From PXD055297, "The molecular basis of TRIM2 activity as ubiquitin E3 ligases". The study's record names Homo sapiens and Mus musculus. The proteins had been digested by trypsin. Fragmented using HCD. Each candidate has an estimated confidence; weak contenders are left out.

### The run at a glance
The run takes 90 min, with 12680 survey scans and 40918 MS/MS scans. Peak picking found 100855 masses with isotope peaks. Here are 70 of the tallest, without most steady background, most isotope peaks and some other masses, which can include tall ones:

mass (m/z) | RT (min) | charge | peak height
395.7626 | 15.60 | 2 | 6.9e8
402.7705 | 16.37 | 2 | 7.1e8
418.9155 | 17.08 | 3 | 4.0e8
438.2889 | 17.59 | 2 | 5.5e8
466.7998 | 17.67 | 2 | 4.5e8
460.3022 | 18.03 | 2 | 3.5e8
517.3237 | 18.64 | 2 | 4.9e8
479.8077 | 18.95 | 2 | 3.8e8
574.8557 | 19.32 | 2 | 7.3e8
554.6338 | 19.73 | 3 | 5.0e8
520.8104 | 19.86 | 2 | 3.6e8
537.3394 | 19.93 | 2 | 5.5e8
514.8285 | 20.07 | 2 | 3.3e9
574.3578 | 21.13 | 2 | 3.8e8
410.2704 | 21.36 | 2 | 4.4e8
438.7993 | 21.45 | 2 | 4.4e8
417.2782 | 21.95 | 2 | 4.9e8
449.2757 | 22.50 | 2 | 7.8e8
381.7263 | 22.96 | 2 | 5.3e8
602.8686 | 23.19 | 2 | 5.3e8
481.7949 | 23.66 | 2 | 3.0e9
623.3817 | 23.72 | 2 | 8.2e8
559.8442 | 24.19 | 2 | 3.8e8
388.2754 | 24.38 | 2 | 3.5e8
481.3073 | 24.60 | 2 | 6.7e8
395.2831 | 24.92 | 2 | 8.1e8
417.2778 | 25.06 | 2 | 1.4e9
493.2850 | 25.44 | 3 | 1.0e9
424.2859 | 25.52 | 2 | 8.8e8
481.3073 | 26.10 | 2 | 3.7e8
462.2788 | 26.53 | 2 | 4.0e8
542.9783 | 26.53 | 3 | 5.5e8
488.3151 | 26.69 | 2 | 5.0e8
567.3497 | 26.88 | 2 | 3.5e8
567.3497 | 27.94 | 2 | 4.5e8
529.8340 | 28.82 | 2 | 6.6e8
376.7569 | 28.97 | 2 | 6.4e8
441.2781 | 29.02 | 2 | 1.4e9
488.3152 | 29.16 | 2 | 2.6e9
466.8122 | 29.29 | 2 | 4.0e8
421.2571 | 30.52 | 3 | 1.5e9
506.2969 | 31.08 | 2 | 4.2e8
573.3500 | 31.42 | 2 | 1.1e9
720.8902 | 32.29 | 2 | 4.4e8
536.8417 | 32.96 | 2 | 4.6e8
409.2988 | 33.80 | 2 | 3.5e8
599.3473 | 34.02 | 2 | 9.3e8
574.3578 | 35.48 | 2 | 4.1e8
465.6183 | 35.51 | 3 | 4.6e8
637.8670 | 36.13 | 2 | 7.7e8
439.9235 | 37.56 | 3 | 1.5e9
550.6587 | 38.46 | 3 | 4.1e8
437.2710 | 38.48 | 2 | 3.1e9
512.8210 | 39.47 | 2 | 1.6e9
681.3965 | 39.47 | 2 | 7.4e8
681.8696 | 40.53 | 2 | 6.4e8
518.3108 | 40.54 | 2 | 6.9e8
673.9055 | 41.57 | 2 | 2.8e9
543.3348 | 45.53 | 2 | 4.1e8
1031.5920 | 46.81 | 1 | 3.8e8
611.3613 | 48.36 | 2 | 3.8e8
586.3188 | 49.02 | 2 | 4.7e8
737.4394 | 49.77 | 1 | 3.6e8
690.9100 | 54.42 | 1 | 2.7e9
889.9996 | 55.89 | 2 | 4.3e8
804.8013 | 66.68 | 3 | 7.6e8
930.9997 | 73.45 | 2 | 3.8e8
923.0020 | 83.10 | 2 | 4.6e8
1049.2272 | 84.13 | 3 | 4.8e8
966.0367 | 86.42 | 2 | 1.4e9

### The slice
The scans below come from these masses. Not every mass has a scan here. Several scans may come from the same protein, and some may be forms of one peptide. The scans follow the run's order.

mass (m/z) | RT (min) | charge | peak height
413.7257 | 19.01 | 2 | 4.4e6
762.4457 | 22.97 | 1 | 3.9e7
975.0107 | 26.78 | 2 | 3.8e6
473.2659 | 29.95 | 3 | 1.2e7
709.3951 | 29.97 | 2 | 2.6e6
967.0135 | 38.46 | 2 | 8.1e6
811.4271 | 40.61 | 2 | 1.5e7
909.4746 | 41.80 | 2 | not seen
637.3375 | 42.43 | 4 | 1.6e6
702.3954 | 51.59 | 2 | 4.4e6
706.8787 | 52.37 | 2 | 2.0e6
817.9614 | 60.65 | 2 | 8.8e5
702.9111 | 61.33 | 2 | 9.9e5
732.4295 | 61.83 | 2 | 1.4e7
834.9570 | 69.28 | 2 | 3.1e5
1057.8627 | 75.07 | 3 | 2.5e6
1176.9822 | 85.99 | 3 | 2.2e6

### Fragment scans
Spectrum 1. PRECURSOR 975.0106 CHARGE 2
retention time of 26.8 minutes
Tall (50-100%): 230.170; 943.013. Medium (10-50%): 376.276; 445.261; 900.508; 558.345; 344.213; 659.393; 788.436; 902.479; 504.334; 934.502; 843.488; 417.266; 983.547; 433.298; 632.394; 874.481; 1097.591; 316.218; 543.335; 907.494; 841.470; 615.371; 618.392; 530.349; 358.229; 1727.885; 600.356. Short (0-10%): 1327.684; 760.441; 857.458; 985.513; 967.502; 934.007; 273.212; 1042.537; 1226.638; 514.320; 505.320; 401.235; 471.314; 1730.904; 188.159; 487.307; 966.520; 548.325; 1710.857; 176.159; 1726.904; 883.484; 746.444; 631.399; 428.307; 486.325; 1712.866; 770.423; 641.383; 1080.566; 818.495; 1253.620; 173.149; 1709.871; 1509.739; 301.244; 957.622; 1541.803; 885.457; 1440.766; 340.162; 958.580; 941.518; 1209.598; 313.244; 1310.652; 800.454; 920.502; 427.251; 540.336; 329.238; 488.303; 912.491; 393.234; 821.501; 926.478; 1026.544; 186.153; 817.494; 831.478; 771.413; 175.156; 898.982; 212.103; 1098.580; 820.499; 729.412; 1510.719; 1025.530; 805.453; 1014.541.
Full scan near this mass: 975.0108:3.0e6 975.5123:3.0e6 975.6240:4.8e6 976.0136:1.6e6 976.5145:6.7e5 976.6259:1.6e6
Ions assigned:
376.276	y1 +K(tmt)
504.334	y2 +Q
632.394	y3 +Q
746.444	y4 +N
843.488	y5 +P
900.508	y6 +G
344.213	b1 +(tmt)-N
445.261	b2 +T
558.345	b3 +L
659.393	b4 +T
788.436	b5 +E
902.479	b6 +N
486.325	y2-H2O
487.307	y2-NH3
615.371	y3-NH3
729.412	y4-NH3
883.484	y6-NH3
983.547	y7-CH4SO
1097.591	y8-CH4SO
1226.638	y9-CH4SO
1327.684	y10-CH4SO
1440.766	y11-CH4SO
1541.803	y12-CH4SO
427.251	b2-H2O
540.336	b3-H2O
641.383	b4-H2O
770.423	b5-H2O
771.413	b5-NH3
885.457	b6-NH3
985.513	b7-CH4SO
1042.537	b8-CH4SO
316.218	a1
417.266	a2
530.349	a3
631.399	a4
760.441	a5
874.481	a6
943.013	precursor-CH4SO 2+
212.103	internal PN
340.162	internal PNQ
230.170	intact tag
Best match: (tmt)-NTLTENM(ox)GPNQQK(tmt) (0.99)
Source protein: E3 SUMO-protein ligase RanBP2 (Ranbp2, Q9ERU9)

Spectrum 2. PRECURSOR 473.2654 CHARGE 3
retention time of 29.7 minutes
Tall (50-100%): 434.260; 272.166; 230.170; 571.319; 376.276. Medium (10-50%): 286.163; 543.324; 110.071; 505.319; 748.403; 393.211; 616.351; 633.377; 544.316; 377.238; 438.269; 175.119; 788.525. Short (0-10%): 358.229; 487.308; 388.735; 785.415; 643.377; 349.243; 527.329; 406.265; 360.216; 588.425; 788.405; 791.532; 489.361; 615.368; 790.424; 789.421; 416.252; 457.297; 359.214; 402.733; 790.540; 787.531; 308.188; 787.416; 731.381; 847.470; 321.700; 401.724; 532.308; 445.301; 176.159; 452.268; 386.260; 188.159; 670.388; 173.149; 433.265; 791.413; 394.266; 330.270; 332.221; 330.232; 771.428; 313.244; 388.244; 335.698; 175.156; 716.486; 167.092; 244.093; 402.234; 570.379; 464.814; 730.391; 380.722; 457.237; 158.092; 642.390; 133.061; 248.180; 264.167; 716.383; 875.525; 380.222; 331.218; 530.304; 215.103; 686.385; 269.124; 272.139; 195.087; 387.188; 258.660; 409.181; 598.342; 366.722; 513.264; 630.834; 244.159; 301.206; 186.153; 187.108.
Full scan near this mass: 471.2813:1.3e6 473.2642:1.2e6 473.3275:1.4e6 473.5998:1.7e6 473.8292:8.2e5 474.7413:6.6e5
Ions assigned:
376.276	y1 +K(tmt)
505.319	y2 +E
633.377	y3 +Q
748.403	y4 +D
847.470	y5 +V
377.238	b1 +(tmt)-F
434.260	b2 +G
571.319	b3 +H
286.163	b3 2+
670.388	b4 +V
335.698	b4 2+
785.415	b5 +D
393.211	b5 2+
457.237	b6 2+ +Q
487.308	y2-H2O
244.159	y2-H2O 2+
615.368	y3-H2O
616.351	y3-NH3
308.188	y3-H2O 2+
730.391	y4-H2O
731.381	y4-NH3
416.252	b2-H2O
349.243	a1
406.265	a2
543.324	a3
642.390	a4
167.092	internal GH-CO
187.108	internal VD-CO
195.087	internal GH
215.103	internal VD
244.093	internal DQ
409.181	internal GHVD
110.071	Imm-H
230.170	intact tag
Best match: (tmt)-FGHVDQEK(tmt) (0.99)
Source protein: E3 SUMO-protein ligase RanBP2 (Ranbp2, Q9ERU9)

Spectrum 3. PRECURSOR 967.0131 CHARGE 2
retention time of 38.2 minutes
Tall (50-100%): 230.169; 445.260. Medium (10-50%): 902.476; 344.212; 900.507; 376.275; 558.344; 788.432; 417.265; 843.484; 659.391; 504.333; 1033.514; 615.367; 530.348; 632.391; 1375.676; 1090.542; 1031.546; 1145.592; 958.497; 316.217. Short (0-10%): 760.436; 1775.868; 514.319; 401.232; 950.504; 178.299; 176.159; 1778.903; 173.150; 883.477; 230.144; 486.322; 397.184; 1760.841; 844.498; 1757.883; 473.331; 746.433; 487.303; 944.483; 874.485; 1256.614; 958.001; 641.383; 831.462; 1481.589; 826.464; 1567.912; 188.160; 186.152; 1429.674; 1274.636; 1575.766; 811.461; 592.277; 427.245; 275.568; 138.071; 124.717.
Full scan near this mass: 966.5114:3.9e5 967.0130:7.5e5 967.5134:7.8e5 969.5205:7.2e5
Compared with scan 1, the neutral mass is about 15.99 Da lighter. The peaks in common include scan 1's b5, b6, y1, y2, y3, y4, y5 and y6.
Ions assigned:
376.275	y1 +K(tmt)
504.333	y2 +Q
632.391	y3 +Q
746.433	y4 +N
843.484	y5 +P
900.507	y6 +G
1031.546	y7 +M
1145.592	y8 +N
1274.636	y9 +E
1375.676	y10 +T
344.212	b1 +(tmt)-N
445.260	b2 +T
558.344	b3 +L
659.391	b4 +T
788.432	b5 +E
902.476	b6 +N
1033.514	b7 +M
1090.542	b8 +G
486.322	y2-H2O
487.303	y2-NH3
615.367	y3-NH3
826.464	y5-NH3
883.477	y6-NH3
1256.614	y9-H2O
427.245	b2-H2O
641.383	b4-H2O
316.217	a1
417.265	a2
530.348	a3
760.436	a5
874.485	a6
958.001	precursor-H2O 2+
958.497	precursor-NH3 2+
397.184	internal GPNQ
230.169	intact tag
Best match: (tmt)-NTLTENMGPNQQK(tmt) (0.99)
Source protein: E3 SUMO-protein ligase RanBP2 (Ranbp2, Q9ERU9)

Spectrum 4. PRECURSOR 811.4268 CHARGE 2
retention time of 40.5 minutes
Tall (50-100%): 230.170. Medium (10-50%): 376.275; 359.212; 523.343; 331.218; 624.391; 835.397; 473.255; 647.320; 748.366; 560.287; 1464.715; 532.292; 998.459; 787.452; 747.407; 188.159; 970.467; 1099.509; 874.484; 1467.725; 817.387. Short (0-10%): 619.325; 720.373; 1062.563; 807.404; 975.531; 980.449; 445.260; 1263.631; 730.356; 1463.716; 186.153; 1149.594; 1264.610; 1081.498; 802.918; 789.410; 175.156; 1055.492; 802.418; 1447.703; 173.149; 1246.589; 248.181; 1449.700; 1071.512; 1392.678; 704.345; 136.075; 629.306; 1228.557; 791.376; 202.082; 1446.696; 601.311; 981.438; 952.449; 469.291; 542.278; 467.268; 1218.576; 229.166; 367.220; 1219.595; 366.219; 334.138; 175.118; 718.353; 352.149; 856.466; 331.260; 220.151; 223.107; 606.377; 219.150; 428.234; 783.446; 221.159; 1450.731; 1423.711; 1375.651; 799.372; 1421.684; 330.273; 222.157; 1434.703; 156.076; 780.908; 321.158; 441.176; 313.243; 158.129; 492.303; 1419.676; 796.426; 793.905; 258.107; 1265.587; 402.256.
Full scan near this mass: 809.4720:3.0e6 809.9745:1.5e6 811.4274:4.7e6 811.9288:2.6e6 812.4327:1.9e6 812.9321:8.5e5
Ions assigned:
376.275	y1 +K(tmt)
523.343	y2 +F
624.391	y3 +T
787.452	y4 +Y
874.484	y5 +S
975.531	y6 +T
1062.563	y7 +S
1149.594	y8 +S
1263.631	y9 +N
359.212	b1 +(tmt)-E
473.255	b2 +N
560.287	b3 +S
647.320	b4 +S
748.366	b5 +T
835.397	b6 +S
998.459	b7 +Y
1099.509	b8 +T
606.377	y3-H2O
542.278	b3-H2O
629.306	b4-H2O
730.356	b5-H2O
817.387	b6-H2O
980.449	b7-H2O
981.438	b7-NH3
1081.498	b8-H2O
1228.557	b9-H2O
331.218	a1
445.260	a2
532.292	a3
619.325	a4
720.373	a5
807.404	a6
970.467	a7
1071.512	a8
802.418	precursor-H2O 2+
802.918	precursor-NH3 2+
202.082	internal NS
334.138	internal TSY-H2O
352.149	internal TSY
136.075	Imm-Y
230.170	intact tag
Best match: (tmt)-ENSSTSYTFK(tmt) (0.99)
Source protein: E3 SUMO-protein ligase RanBP2 (Ranbp2, Q9ERU9)

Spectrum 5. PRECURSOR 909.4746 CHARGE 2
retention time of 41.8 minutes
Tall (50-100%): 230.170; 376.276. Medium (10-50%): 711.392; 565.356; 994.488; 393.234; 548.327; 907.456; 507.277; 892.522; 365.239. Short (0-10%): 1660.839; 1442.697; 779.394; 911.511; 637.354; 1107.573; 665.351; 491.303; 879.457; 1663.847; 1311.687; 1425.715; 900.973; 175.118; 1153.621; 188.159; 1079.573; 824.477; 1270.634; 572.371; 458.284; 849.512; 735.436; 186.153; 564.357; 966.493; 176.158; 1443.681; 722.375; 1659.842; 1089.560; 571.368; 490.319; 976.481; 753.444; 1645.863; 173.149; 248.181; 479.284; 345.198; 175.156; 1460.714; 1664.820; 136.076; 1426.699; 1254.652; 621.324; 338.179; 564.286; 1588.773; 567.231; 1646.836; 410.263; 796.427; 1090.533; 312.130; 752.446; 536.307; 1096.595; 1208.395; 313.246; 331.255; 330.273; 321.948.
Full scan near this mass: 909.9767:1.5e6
Ions assigned:
376.276	y1 +K(tmt)
491.303	y2 +D
548.327	y3 +G
711.392	y4 +Y
824.477	y5 +I
911.511	y6 +S
1096.595	y8 +GQ
1153.621	y9 +G
1254.652	y10 +T
1311.687	y11 +G
1425.715	y12 +N
393.234	b1 +(tmt)-Y
507.277	b2 +N
665.351	b4 +GT
722.375	b5 +G
779.394	b6 +G
907.456	b7 +Q
994.488	b8 +S
1107.573	b9 +I
1270.634	b10 +Y
1442.697	b12 +GD
1079.573	y8-NH3
976.481	b8-H2O
1089.560	b9-H2O
1090.533	b9-NH3
365.239	a1
479.284	a2
536.307	a3
637.354	a4
879.457	a7
966.493	a8
900.973	precursor-NH3 2+
136.076	Imm-Y
230.170	intact tag
Best match: (tmt)-YNGTGGQSIYGDK(tmt) (0.99)
Source protein: E3 SUMO-protein ligase RanBP2 (Ranbp2, Q9ERU9)

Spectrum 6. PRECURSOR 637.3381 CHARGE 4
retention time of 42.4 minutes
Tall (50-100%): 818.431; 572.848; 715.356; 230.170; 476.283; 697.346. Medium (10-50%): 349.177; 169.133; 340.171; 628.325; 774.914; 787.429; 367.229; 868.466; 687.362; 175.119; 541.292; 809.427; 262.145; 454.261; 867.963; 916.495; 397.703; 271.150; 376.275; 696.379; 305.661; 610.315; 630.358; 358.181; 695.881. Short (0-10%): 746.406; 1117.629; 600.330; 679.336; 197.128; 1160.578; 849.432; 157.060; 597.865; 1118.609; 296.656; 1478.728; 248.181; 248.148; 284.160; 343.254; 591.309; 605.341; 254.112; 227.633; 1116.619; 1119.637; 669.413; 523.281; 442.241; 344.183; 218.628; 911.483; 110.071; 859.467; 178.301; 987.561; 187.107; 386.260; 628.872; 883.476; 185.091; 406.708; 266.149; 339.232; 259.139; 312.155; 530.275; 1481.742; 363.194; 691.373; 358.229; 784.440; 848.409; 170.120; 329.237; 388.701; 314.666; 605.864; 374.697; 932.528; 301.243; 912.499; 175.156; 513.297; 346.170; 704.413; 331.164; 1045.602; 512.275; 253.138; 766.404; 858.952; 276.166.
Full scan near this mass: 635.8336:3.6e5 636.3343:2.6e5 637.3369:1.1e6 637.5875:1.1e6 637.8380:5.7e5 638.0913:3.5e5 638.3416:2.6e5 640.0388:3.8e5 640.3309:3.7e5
Ions assigned:
175.119	y1 +R
276.166	y2 +T
363.194	y3 +S
476.283	y4 +L
591.309	y5 +D
787.429	y7 +PV
572.848	y8 2+ +K(tmt)
630.358	y9 2+ +D
695.881	y10 2+ +M
746.406	y11 2+ +T
774.914	y12 2+ +G
818.431	y13 2+ +S
867.963	y14 2+ +V
916.495	y15 2+ +P
367.229	b1 +(tmt)-H
454.261	b2 +S
227.633	b2 2+
541.292	b3 +S
271.150	b3 2+
628.325	b4 +S
314.666	b4 2+
715.356	b5 +S
358.181	b5 2+
406.708	b6 2+ +P
911.483	b7 +V
259.139	y2-NH3
346.170	y3-NH3
687.362	y10-NH3 2+
766.404	y12-NH3 2+
809.427	y13-H2O 2+
858.952	y14-H2O 2+
218.628	b2-H2O 2+
523.281	b3-H2O
262.145	b3-H2O 2+
610.315	b4-H2O
305.661	b4-H2O 2+
697.346	b5-H2O
349.177	b5-H2O 2+
397.703	b6-H2O 2+
339.232	a1
513.297	a3
600.330	a4
883.476	a7
169.133	internal PV-CO
185.091	internal SP
187.107	internal VS
197.128	internal PV
266.149	internal SPV-H2O
284.160	internal SPV
312.155	internal PVD
669.413	internal DK(tmt)PV
110.071	Imm-H
230.170	intact tag
696.379	y10 2+ 13C
868.466	y14 2+ 13C
Best match: (tmt)-HSSSSPVSGTMDK(tmt)PVDLSTR (0.99)
Source protein: E3 SUMO-protein ligase RanBP2 (Ranbp2, Q9ERU9)

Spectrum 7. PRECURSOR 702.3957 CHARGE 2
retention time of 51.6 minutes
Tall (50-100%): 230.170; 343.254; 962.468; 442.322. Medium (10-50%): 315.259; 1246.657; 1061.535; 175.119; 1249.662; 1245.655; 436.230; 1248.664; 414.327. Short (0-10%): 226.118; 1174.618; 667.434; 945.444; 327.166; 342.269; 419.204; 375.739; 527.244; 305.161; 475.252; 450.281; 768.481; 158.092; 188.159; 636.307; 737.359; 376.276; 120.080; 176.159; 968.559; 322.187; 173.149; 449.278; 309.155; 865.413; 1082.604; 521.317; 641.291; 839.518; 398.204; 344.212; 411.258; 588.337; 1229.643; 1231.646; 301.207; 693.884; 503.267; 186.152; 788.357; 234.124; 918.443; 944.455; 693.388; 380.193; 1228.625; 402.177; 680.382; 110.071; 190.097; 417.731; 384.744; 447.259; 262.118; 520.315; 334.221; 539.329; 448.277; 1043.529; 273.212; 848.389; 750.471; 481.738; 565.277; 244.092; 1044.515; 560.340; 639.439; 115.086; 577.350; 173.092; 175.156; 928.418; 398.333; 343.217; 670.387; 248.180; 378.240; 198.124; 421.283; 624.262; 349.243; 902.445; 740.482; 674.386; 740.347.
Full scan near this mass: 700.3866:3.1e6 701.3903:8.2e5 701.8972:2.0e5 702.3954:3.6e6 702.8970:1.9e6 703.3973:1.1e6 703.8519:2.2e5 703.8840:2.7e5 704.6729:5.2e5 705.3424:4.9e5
Ions assigned:
175.119	y1 +R
322.187	y2 +F
436.230	y3 +N
565.277	y4 +E
636.307	y5 +A
737.359	y6 +T
865.413	y7 +Q
962.468	y8 +P
481.738	y8 2+
1061.535	y9 +V
343.254	b1 +(tmt)-I
442.322	b2 +V
667.434	b4 +PQ
768.481	b5 +T
839.518	b6 +A
968.559	b7 +E
1082.604	b8 +N
158.092	y1-NH3
305.161	y2-NH3
419.204	y3-NH3
848.389	y7-NH3
944.455	y8-H2O
945.444	y8-NH3
1043.529	y9-H2O
1044.515	y9-NH3
750.471	b5-H2O
315.259	a1
414.327	a2
639.439	a4
740.482	a5
693.388	precursor-H2O 2+
693.884	precursor-NH3 2+
173.092	internal TA
198.124	internal PQ-CO
226.118	internal PQ
234.124	internal NF-CO
244.092	internal EN
262.118	internal NF
309.155	internal PQT-H2O
327.166	internal PQT
398.204	internal PQTA
527.244	internal PQTAE
641.291	internal PQTAEN
120.080	Imm-F
230.170	intact tag
Best match: (tmt)-IVPQTAENFR (0.99)
Source protein: E3 SUMO-protein ligase RanBP2 (Ranbp2, Q9ERU9)

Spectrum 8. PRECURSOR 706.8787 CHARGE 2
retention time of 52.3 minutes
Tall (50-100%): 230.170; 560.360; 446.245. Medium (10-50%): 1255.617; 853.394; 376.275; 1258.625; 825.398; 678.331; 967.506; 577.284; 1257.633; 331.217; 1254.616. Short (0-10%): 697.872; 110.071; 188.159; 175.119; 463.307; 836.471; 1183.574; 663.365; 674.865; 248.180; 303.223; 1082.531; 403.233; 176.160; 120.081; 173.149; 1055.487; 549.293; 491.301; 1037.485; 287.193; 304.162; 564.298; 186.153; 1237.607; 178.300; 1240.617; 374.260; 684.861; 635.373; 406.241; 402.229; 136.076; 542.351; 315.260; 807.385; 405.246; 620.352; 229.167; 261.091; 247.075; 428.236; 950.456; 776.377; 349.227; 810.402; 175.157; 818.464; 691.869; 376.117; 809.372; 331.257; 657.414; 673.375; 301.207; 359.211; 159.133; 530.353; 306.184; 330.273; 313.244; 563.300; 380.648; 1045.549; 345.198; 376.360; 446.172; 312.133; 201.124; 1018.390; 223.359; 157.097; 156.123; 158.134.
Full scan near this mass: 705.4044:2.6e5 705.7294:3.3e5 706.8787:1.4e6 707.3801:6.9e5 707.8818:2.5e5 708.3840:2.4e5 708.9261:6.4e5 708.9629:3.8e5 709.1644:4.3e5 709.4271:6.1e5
Ions assigned:
376.275	y1 +K(tmt)
463.307	y2 +S
560.360	y3 +P
836.471	y5 +EF
967.506	y6 +M
1082.531	y7 +D
331.217	b1 +(tmt)-T
446.245	b2 +D
577.284	b3 +M
853.394	b5 +EF
950.456	b6 +P
1037.485	b7 +S
542.351	y3-H2O
818.464	y5-H2O
428.236	b2-H2O
303.223	a1
549.293	a3
825.398	a5
697.872	precursor-H2O 2+
247.075	internal DM
261.091	internal ME
376.117	internal DME
120.081	Imm-F
230.170	intact tag
Best match: (tmt)-TDMEFPSK(tmt) (0.98)
Source protein: E3 SUMO-protein ligase RanBP2 (Ranbp2, Q9ERU9)

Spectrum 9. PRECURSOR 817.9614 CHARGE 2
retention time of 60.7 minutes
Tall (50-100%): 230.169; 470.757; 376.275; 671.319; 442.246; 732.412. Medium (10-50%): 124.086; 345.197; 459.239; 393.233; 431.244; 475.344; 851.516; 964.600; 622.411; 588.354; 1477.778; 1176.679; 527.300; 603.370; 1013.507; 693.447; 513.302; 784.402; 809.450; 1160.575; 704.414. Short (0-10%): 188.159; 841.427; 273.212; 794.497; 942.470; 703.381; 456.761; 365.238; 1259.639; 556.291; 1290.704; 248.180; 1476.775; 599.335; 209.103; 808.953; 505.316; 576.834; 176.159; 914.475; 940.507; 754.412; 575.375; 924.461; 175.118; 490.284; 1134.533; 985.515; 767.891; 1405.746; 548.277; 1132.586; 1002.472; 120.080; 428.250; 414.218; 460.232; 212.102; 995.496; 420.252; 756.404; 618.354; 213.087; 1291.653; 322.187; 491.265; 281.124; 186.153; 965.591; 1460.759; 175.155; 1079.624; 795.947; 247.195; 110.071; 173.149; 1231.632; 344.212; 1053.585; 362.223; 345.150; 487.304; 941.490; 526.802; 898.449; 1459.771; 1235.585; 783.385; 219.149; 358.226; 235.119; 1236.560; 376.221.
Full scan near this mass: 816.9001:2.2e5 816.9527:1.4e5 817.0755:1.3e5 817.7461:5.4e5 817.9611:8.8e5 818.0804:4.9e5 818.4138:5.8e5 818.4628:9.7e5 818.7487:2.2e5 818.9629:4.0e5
Ions assigned:
376.275	y1 +K(tmt)
475.344	y2 +V
622.411	y3 +F
693.447	y4 +A
794.497	y5 +T
851.516	y6 +G
964.600	y7 +L
1079.624	y8 +D
1176.679	y9 +P
345.197	b1 +(tmt)-D
459.239	b2 +N
556.291	b3 +P
671.319	b4 +D
784.402	b5 +L
841.427	b6 +G
942.470	b7 +T
1013.507	b8 +A
1160.575	b9 +F
1259.639	b10 +V
924.461	b7-H2O
995.496	b8-H2O
431.244	a2
756.404	a5
914.475	a7
985.515	a8
1132.586	a9
808.953	precursor-H2O 2+
809.450	precursor-NH3 2+
120.080	Imm-F
230.169	intact tag
Best match: (tmt)-DNPDLGTAFVK(tmt) (0.99)
Source protein: Arf-GAP with SH3 domain, ANK repeat and PH domain-containing protein 1 (Asap1, Q9QWY8)

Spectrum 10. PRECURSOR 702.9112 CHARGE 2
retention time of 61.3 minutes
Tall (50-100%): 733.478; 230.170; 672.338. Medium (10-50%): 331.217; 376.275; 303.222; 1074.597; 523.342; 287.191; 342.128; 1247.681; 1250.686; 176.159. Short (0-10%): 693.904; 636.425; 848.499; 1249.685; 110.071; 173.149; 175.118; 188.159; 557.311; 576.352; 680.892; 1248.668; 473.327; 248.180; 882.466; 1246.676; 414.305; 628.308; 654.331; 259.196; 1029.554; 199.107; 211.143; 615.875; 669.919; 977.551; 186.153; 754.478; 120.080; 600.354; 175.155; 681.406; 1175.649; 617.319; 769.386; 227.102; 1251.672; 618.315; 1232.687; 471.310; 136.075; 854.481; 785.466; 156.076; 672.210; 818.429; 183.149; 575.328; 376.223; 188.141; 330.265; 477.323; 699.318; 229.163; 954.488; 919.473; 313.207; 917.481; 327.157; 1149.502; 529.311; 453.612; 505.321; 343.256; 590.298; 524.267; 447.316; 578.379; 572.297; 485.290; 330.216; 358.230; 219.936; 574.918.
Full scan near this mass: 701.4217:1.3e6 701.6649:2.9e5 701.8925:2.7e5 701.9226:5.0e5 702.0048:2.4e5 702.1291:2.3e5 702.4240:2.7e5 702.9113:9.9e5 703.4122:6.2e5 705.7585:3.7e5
Ions assigned:
376.275	y1 +K(tmt)
523.342	y2 +F
636.425	y3 +L
733.478	y4 +P
848.499	y5 +D
977.551	y6 +E
1074.597	y7 +P
331.217	b1 +(tmt)-T
557.311	b3 +PE
672.338	b4 +D
769.386	b5 +P
882.466	b6 +L
654.331	b4-H2O
303.222	a1
529.311	a3
854.481	a6
693.904	precursor-H2O 2+
183.149	internal PL-CO
199.107	internal PE-CO
211.143	internal PL
227.102	internal PE
342.128	internal PED
120.080	Imm-F
230.170	intact tag
Best match: (tmt)-TPEDPLFK(tmt) (0.99)
Source protein: Dehydrogenase/reductase SDR family member 1 (Dhrs1, Q99L04)

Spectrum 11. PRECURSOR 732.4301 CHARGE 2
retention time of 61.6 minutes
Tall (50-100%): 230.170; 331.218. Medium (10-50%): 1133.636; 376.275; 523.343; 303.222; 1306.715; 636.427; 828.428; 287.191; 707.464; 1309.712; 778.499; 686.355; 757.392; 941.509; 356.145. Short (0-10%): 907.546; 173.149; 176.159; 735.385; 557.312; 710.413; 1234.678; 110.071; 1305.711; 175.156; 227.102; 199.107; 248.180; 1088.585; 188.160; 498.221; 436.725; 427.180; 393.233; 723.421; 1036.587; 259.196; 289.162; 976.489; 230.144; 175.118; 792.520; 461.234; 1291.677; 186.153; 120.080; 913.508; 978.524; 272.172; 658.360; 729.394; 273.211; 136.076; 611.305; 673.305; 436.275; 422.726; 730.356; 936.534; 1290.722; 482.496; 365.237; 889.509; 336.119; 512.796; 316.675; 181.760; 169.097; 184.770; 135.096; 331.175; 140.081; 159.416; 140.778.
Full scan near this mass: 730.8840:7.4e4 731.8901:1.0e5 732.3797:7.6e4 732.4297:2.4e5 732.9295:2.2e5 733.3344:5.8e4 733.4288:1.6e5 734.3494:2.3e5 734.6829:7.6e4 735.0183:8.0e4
Ions assigned:
376.275	y1 +K(tmt)
523.343	y2 +F
636.427	y3 +L
707.464	y4 +A
778.499	y5 +A
907.546	y6 +E
1036.587	y7 +E
1133.636	y8 +P
331.218	b1 +(tmt)-T
557.312	b3 +PE
686.355	b4 +E
757.392	b5 +A
828.428	b6 +A
941.509	b7 +L
1088.585	b8 +F
303.222	a1
658.360	a4
729.394	a5
723.421	precursor-H2O 2+
199.107	internal PE-CO
227.102	internal PE
356.145	internal PEE
427.180	internal PEEA
498.221	internal PEEAA
611.305	internal PEEAAL
120.080	Imm-F
230.170	intact tag
Best match: (tmt)-TPEEAALFK(tmt) (0.99)
Source protein: E3 SUMO-protein ligase RanBP2 (Ranbp2, Q9ERU9)

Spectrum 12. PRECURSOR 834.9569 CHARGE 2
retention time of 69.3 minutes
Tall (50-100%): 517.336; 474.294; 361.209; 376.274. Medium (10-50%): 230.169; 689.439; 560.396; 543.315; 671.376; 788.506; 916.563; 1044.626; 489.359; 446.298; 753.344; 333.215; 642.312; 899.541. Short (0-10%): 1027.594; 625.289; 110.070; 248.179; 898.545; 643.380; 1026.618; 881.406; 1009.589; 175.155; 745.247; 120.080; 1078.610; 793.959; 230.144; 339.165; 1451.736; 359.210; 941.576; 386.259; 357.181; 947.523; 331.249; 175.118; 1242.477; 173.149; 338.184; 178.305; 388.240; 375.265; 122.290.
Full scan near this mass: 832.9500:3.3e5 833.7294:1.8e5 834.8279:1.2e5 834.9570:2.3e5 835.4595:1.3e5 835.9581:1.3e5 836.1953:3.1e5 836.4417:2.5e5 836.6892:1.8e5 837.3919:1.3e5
Ions assigned:
376.274	y1 +K(tmt)
489.359	y2 +I
560.396	y3 +A
689.439	y4 +E
788.506	y5 +V
916.563	y6 +Q
1044.626	y7 +Q
361.209	b1 +(tmt)-M
474.294	b2 +I
625.289	b3 +C(triox)
753.344	b4 +Q
881.406	b5 +Q
899.541	y6-NH3
1026.618	y7-H2O
1027.594	y7-NH3
333.215	a1
446.298	a2
230.169	intact tag
Best match: (tmt)-MIC(triox)QQVEAIK(tmt) (0.90)
Source protein: E3 SUMO-protein ligase RanBP2 (Ranbp2, Q9ERU9) (or a close relative)

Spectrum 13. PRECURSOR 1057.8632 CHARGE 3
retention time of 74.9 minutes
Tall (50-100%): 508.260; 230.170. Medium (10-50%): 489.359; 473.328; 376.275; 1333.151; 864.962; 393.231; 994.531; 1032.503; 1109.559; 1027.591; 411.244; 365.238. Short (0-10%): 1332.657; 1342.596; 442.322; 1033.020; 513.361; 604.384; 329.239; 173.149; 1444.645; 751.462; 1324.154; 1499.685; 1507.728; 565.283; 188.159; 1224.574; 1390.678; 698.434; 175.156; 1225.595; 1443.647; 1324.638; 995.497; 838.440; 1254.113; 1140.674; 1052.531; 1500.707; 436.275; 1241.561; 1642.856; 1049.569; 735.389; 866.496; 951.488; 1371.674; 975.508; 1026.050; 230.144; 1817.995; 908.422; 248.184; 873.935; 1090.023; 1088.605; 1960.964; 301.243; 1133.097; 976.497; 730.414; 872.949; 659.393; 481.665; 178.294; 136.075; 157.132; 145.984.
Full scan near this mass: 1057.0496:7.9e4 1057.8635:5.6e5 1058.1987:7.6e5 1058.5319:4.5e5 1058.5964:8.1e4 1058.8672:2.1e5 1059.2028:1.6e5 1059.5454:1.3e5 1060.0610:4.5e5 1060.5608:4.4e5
Ions assigned:
376.275	y1 +K(tmt)
489.359	y2 +L
604.384	y3 +D
751.462	y4 +F
994.531	y6 +EN
1109.559	y7 +D
1224.574	y8 +D
1371.674	y9 +F
864.962	y10 2+ +K(tmt)
1032.503	y13 2+ +YGD
1332.657	y20 2+
393.231	b1 +(tmt)-Y
508.260	b2 +N(deam)
565.283	b3 +G
908.422	b7
1443.647	b12
1324.154	y20-NH3 2+
365.238	a1
735.389	internal DK(tmt)FD
136.075	Imm-Y
230.170	intact tag
1333.151	y20 2+ 13C
1444.645	b12 13C
Best match: (tmt)-YN(deam)GTGGQSIYGDK(tmt)FDDENFDLK(tmt) (0.99)
Source protein: E3 SUMO-protein ligase RanBP2 (Ranbp2, Q9ERU9)

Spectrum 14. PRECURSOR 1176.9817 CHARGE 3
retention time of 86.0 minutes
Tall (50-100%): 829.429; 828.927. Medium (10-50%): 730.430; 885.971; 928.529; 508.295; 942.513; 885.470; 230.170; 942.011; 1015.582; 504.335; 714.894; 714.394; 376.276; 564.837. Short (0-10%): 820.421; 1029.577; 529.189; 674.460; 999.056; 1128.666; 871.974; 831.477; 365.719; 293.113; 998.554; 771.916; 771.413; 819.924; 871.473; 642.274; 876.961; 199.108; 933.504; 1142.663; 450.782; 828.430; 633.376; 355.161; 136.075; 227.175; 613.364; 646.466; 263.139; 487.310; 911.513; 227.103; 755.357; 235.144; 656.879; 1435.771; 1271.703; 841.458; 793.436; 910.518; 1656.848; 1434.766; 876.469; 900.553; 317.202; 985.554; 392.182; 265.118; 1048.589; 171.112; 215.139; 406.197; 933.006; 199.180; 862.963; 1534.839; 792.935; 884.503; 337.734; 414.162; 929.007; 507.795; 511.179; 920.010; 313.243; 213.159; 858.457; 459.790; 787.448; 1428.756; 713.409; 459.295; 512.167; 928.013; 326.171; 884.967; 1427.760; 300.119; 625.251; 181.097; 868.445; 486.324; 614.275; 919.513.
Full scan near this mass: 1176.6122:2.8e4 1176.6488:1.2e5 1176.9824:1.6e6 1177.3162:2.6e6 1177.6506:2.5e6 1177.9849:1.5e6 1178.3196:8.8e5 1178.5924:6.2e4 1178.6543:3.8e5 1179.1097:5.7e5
Ions assigned:
376.276	y1 +K(tmt)
504.335	y2 +Q
633.376	y3 +E
730.430	y4 +P
365.719	y4 2+
831.477	y5 +T
928.529	y6 +P
1029.577	y7 +T
1142.663	y8 +L
1271.703	y9 +E
1434.766	y10 +Y
317.202	b1 +(tmt)-S
674.460	b2 +K(tmt)
337.734	b2 2+
900.553	b4 +PE
450.782	b4 2+
1015.582	b5 +D
508.295	b5 2+
1128.666	b6 +L
564.837	b6 2+
613.364	b7 2+ +P
656.879	b8 2+ +S
714.394	b9 2+ +D
771.413	b10 2+ +N
1656.848	b11 +D
828.927	b11 2+
885.470	b12 2+ +I
942.011	b13 2+ +L
998.554	b14 2+ +I
486.324	y2-H2O
487.310	y2-NH3
713.409	y4-NH3
910.518	y6-H2O
985.554	y15-H2O 2+
819.924	b11-H2O 2+
820.421	b11-NH3 2+
876.469	b12-H2O 2+
876.961	b12-NH3 2+
933.006	b13-H2O 2+
933.504	b13-NH3 2+
646.466	a2
171.112	internal TP-CO
181.097	internal TP-H2O
199.108	internal TP
199.180	internal IL-CO
213.159	internal IV
215.139	internal LT
227.103	internal PE
227.175	internal IL
235.144	internal VY-CO
263.139	internal VY
265.118	internal YE-CO
293.113	internal YE
300.119	internal PSD
326.171	internal DLP
355.161	internal PEQ
392.182	internal VYE
406.197	internal YEL
414.162	internal PSDN
529.189	internal PSDND
642.274	internal PSDNDI
136.075	Imm-Y
230.170	intact tag
714.894	b9 2+ 13C
771.916	b10 2+ 13C
829.429	b11 2+ 13C
885.971	b12 2+ 13C
942.513	b13 2+ 13C
999.056	b14 2+ 13C
1435.771	y10 13C
Best match: (tmt)-SK(tmt)PEDLPSDNDILIVYELTPTPEQK(tmt) (0.99)
Source protein: E3 SUMO-protein ligase RanBP2 (Ranbp2, Q9ERU9)

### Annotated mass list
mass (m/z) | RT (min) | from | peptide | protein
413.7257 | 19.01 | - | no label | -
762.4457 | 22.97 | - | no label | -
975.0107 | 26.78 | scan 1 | (tmt)-NTLTENM(ox)GPNQQK(tmt) | Ranbp2
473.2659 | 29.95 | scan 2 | (tmt)-FGHVDQEK(tmt) | Ranbp2
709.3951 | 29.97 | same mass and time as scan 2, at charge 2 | (tmt)-FGHVDQEK(tmt) | Ranbp2
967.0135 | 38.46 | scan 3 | (tmt)-NTLTENMGPNQQK(tmt) | Ranbp2
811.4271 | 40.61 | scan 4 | (tmt)-ENSSTSYTFK(tmt) | Ranbp2
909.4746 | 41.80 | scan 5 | (tmt)-YNGTGGQSIYGDK(tmt) | Ranbp2
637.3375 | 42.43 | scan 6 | (tmt)-HSSSSPVSGTMDK(tmt)PVDLSTR | Ranbp2
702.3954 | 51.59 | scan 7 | (tmt)-IVPQTAENFR | Ranbp2
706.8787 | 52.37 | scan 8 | (tmt)-TDMEFPSK(tmt) | Ranbp2
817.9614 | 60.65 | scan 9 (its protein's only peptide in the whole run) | (tmt)-DNPDLGTAFVK(tmt) | Asap1 (rests on one peptide)
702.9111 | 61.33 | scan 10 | (tmt)-TPEDPLFK(tmt) | Dhrs1
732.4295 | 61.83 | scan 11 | (tmt)-TPEEAALFK(tmt) | Ranbp2
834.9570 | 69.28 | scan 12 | (tmt)-MIC(triox)QQVEAIK(tmt) | Ranbp2 (or a close relative)
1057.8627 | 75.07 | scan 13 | (tmt)-YN(deam)GTGGQSIYGDK(tmt)FDDENFDLK(tmt) | Ranbp2
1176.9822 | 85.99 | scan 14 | (tmt)-SK(tmt)PEDLPSDNDILIVYELTPTPEQK(tmt) | Ranbp2

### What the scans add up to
- Scans 1, 2, 3, 4, 5, 6, 7, 8, 11, 12, 13 and 14: 11 peptides of E3 SUMO-protein ligase RanBP2 (Ranbp2, Q9ERU9). These scans cover residues 813-822, 1103-1115, 1281-1289, 1696-1703, 2440-2449, 2458-2482, 2637-2656, 2659-2666, 2917-2926 and 2959-2980 of its 3053 residues. 1 of the peptides could also come from a close relative.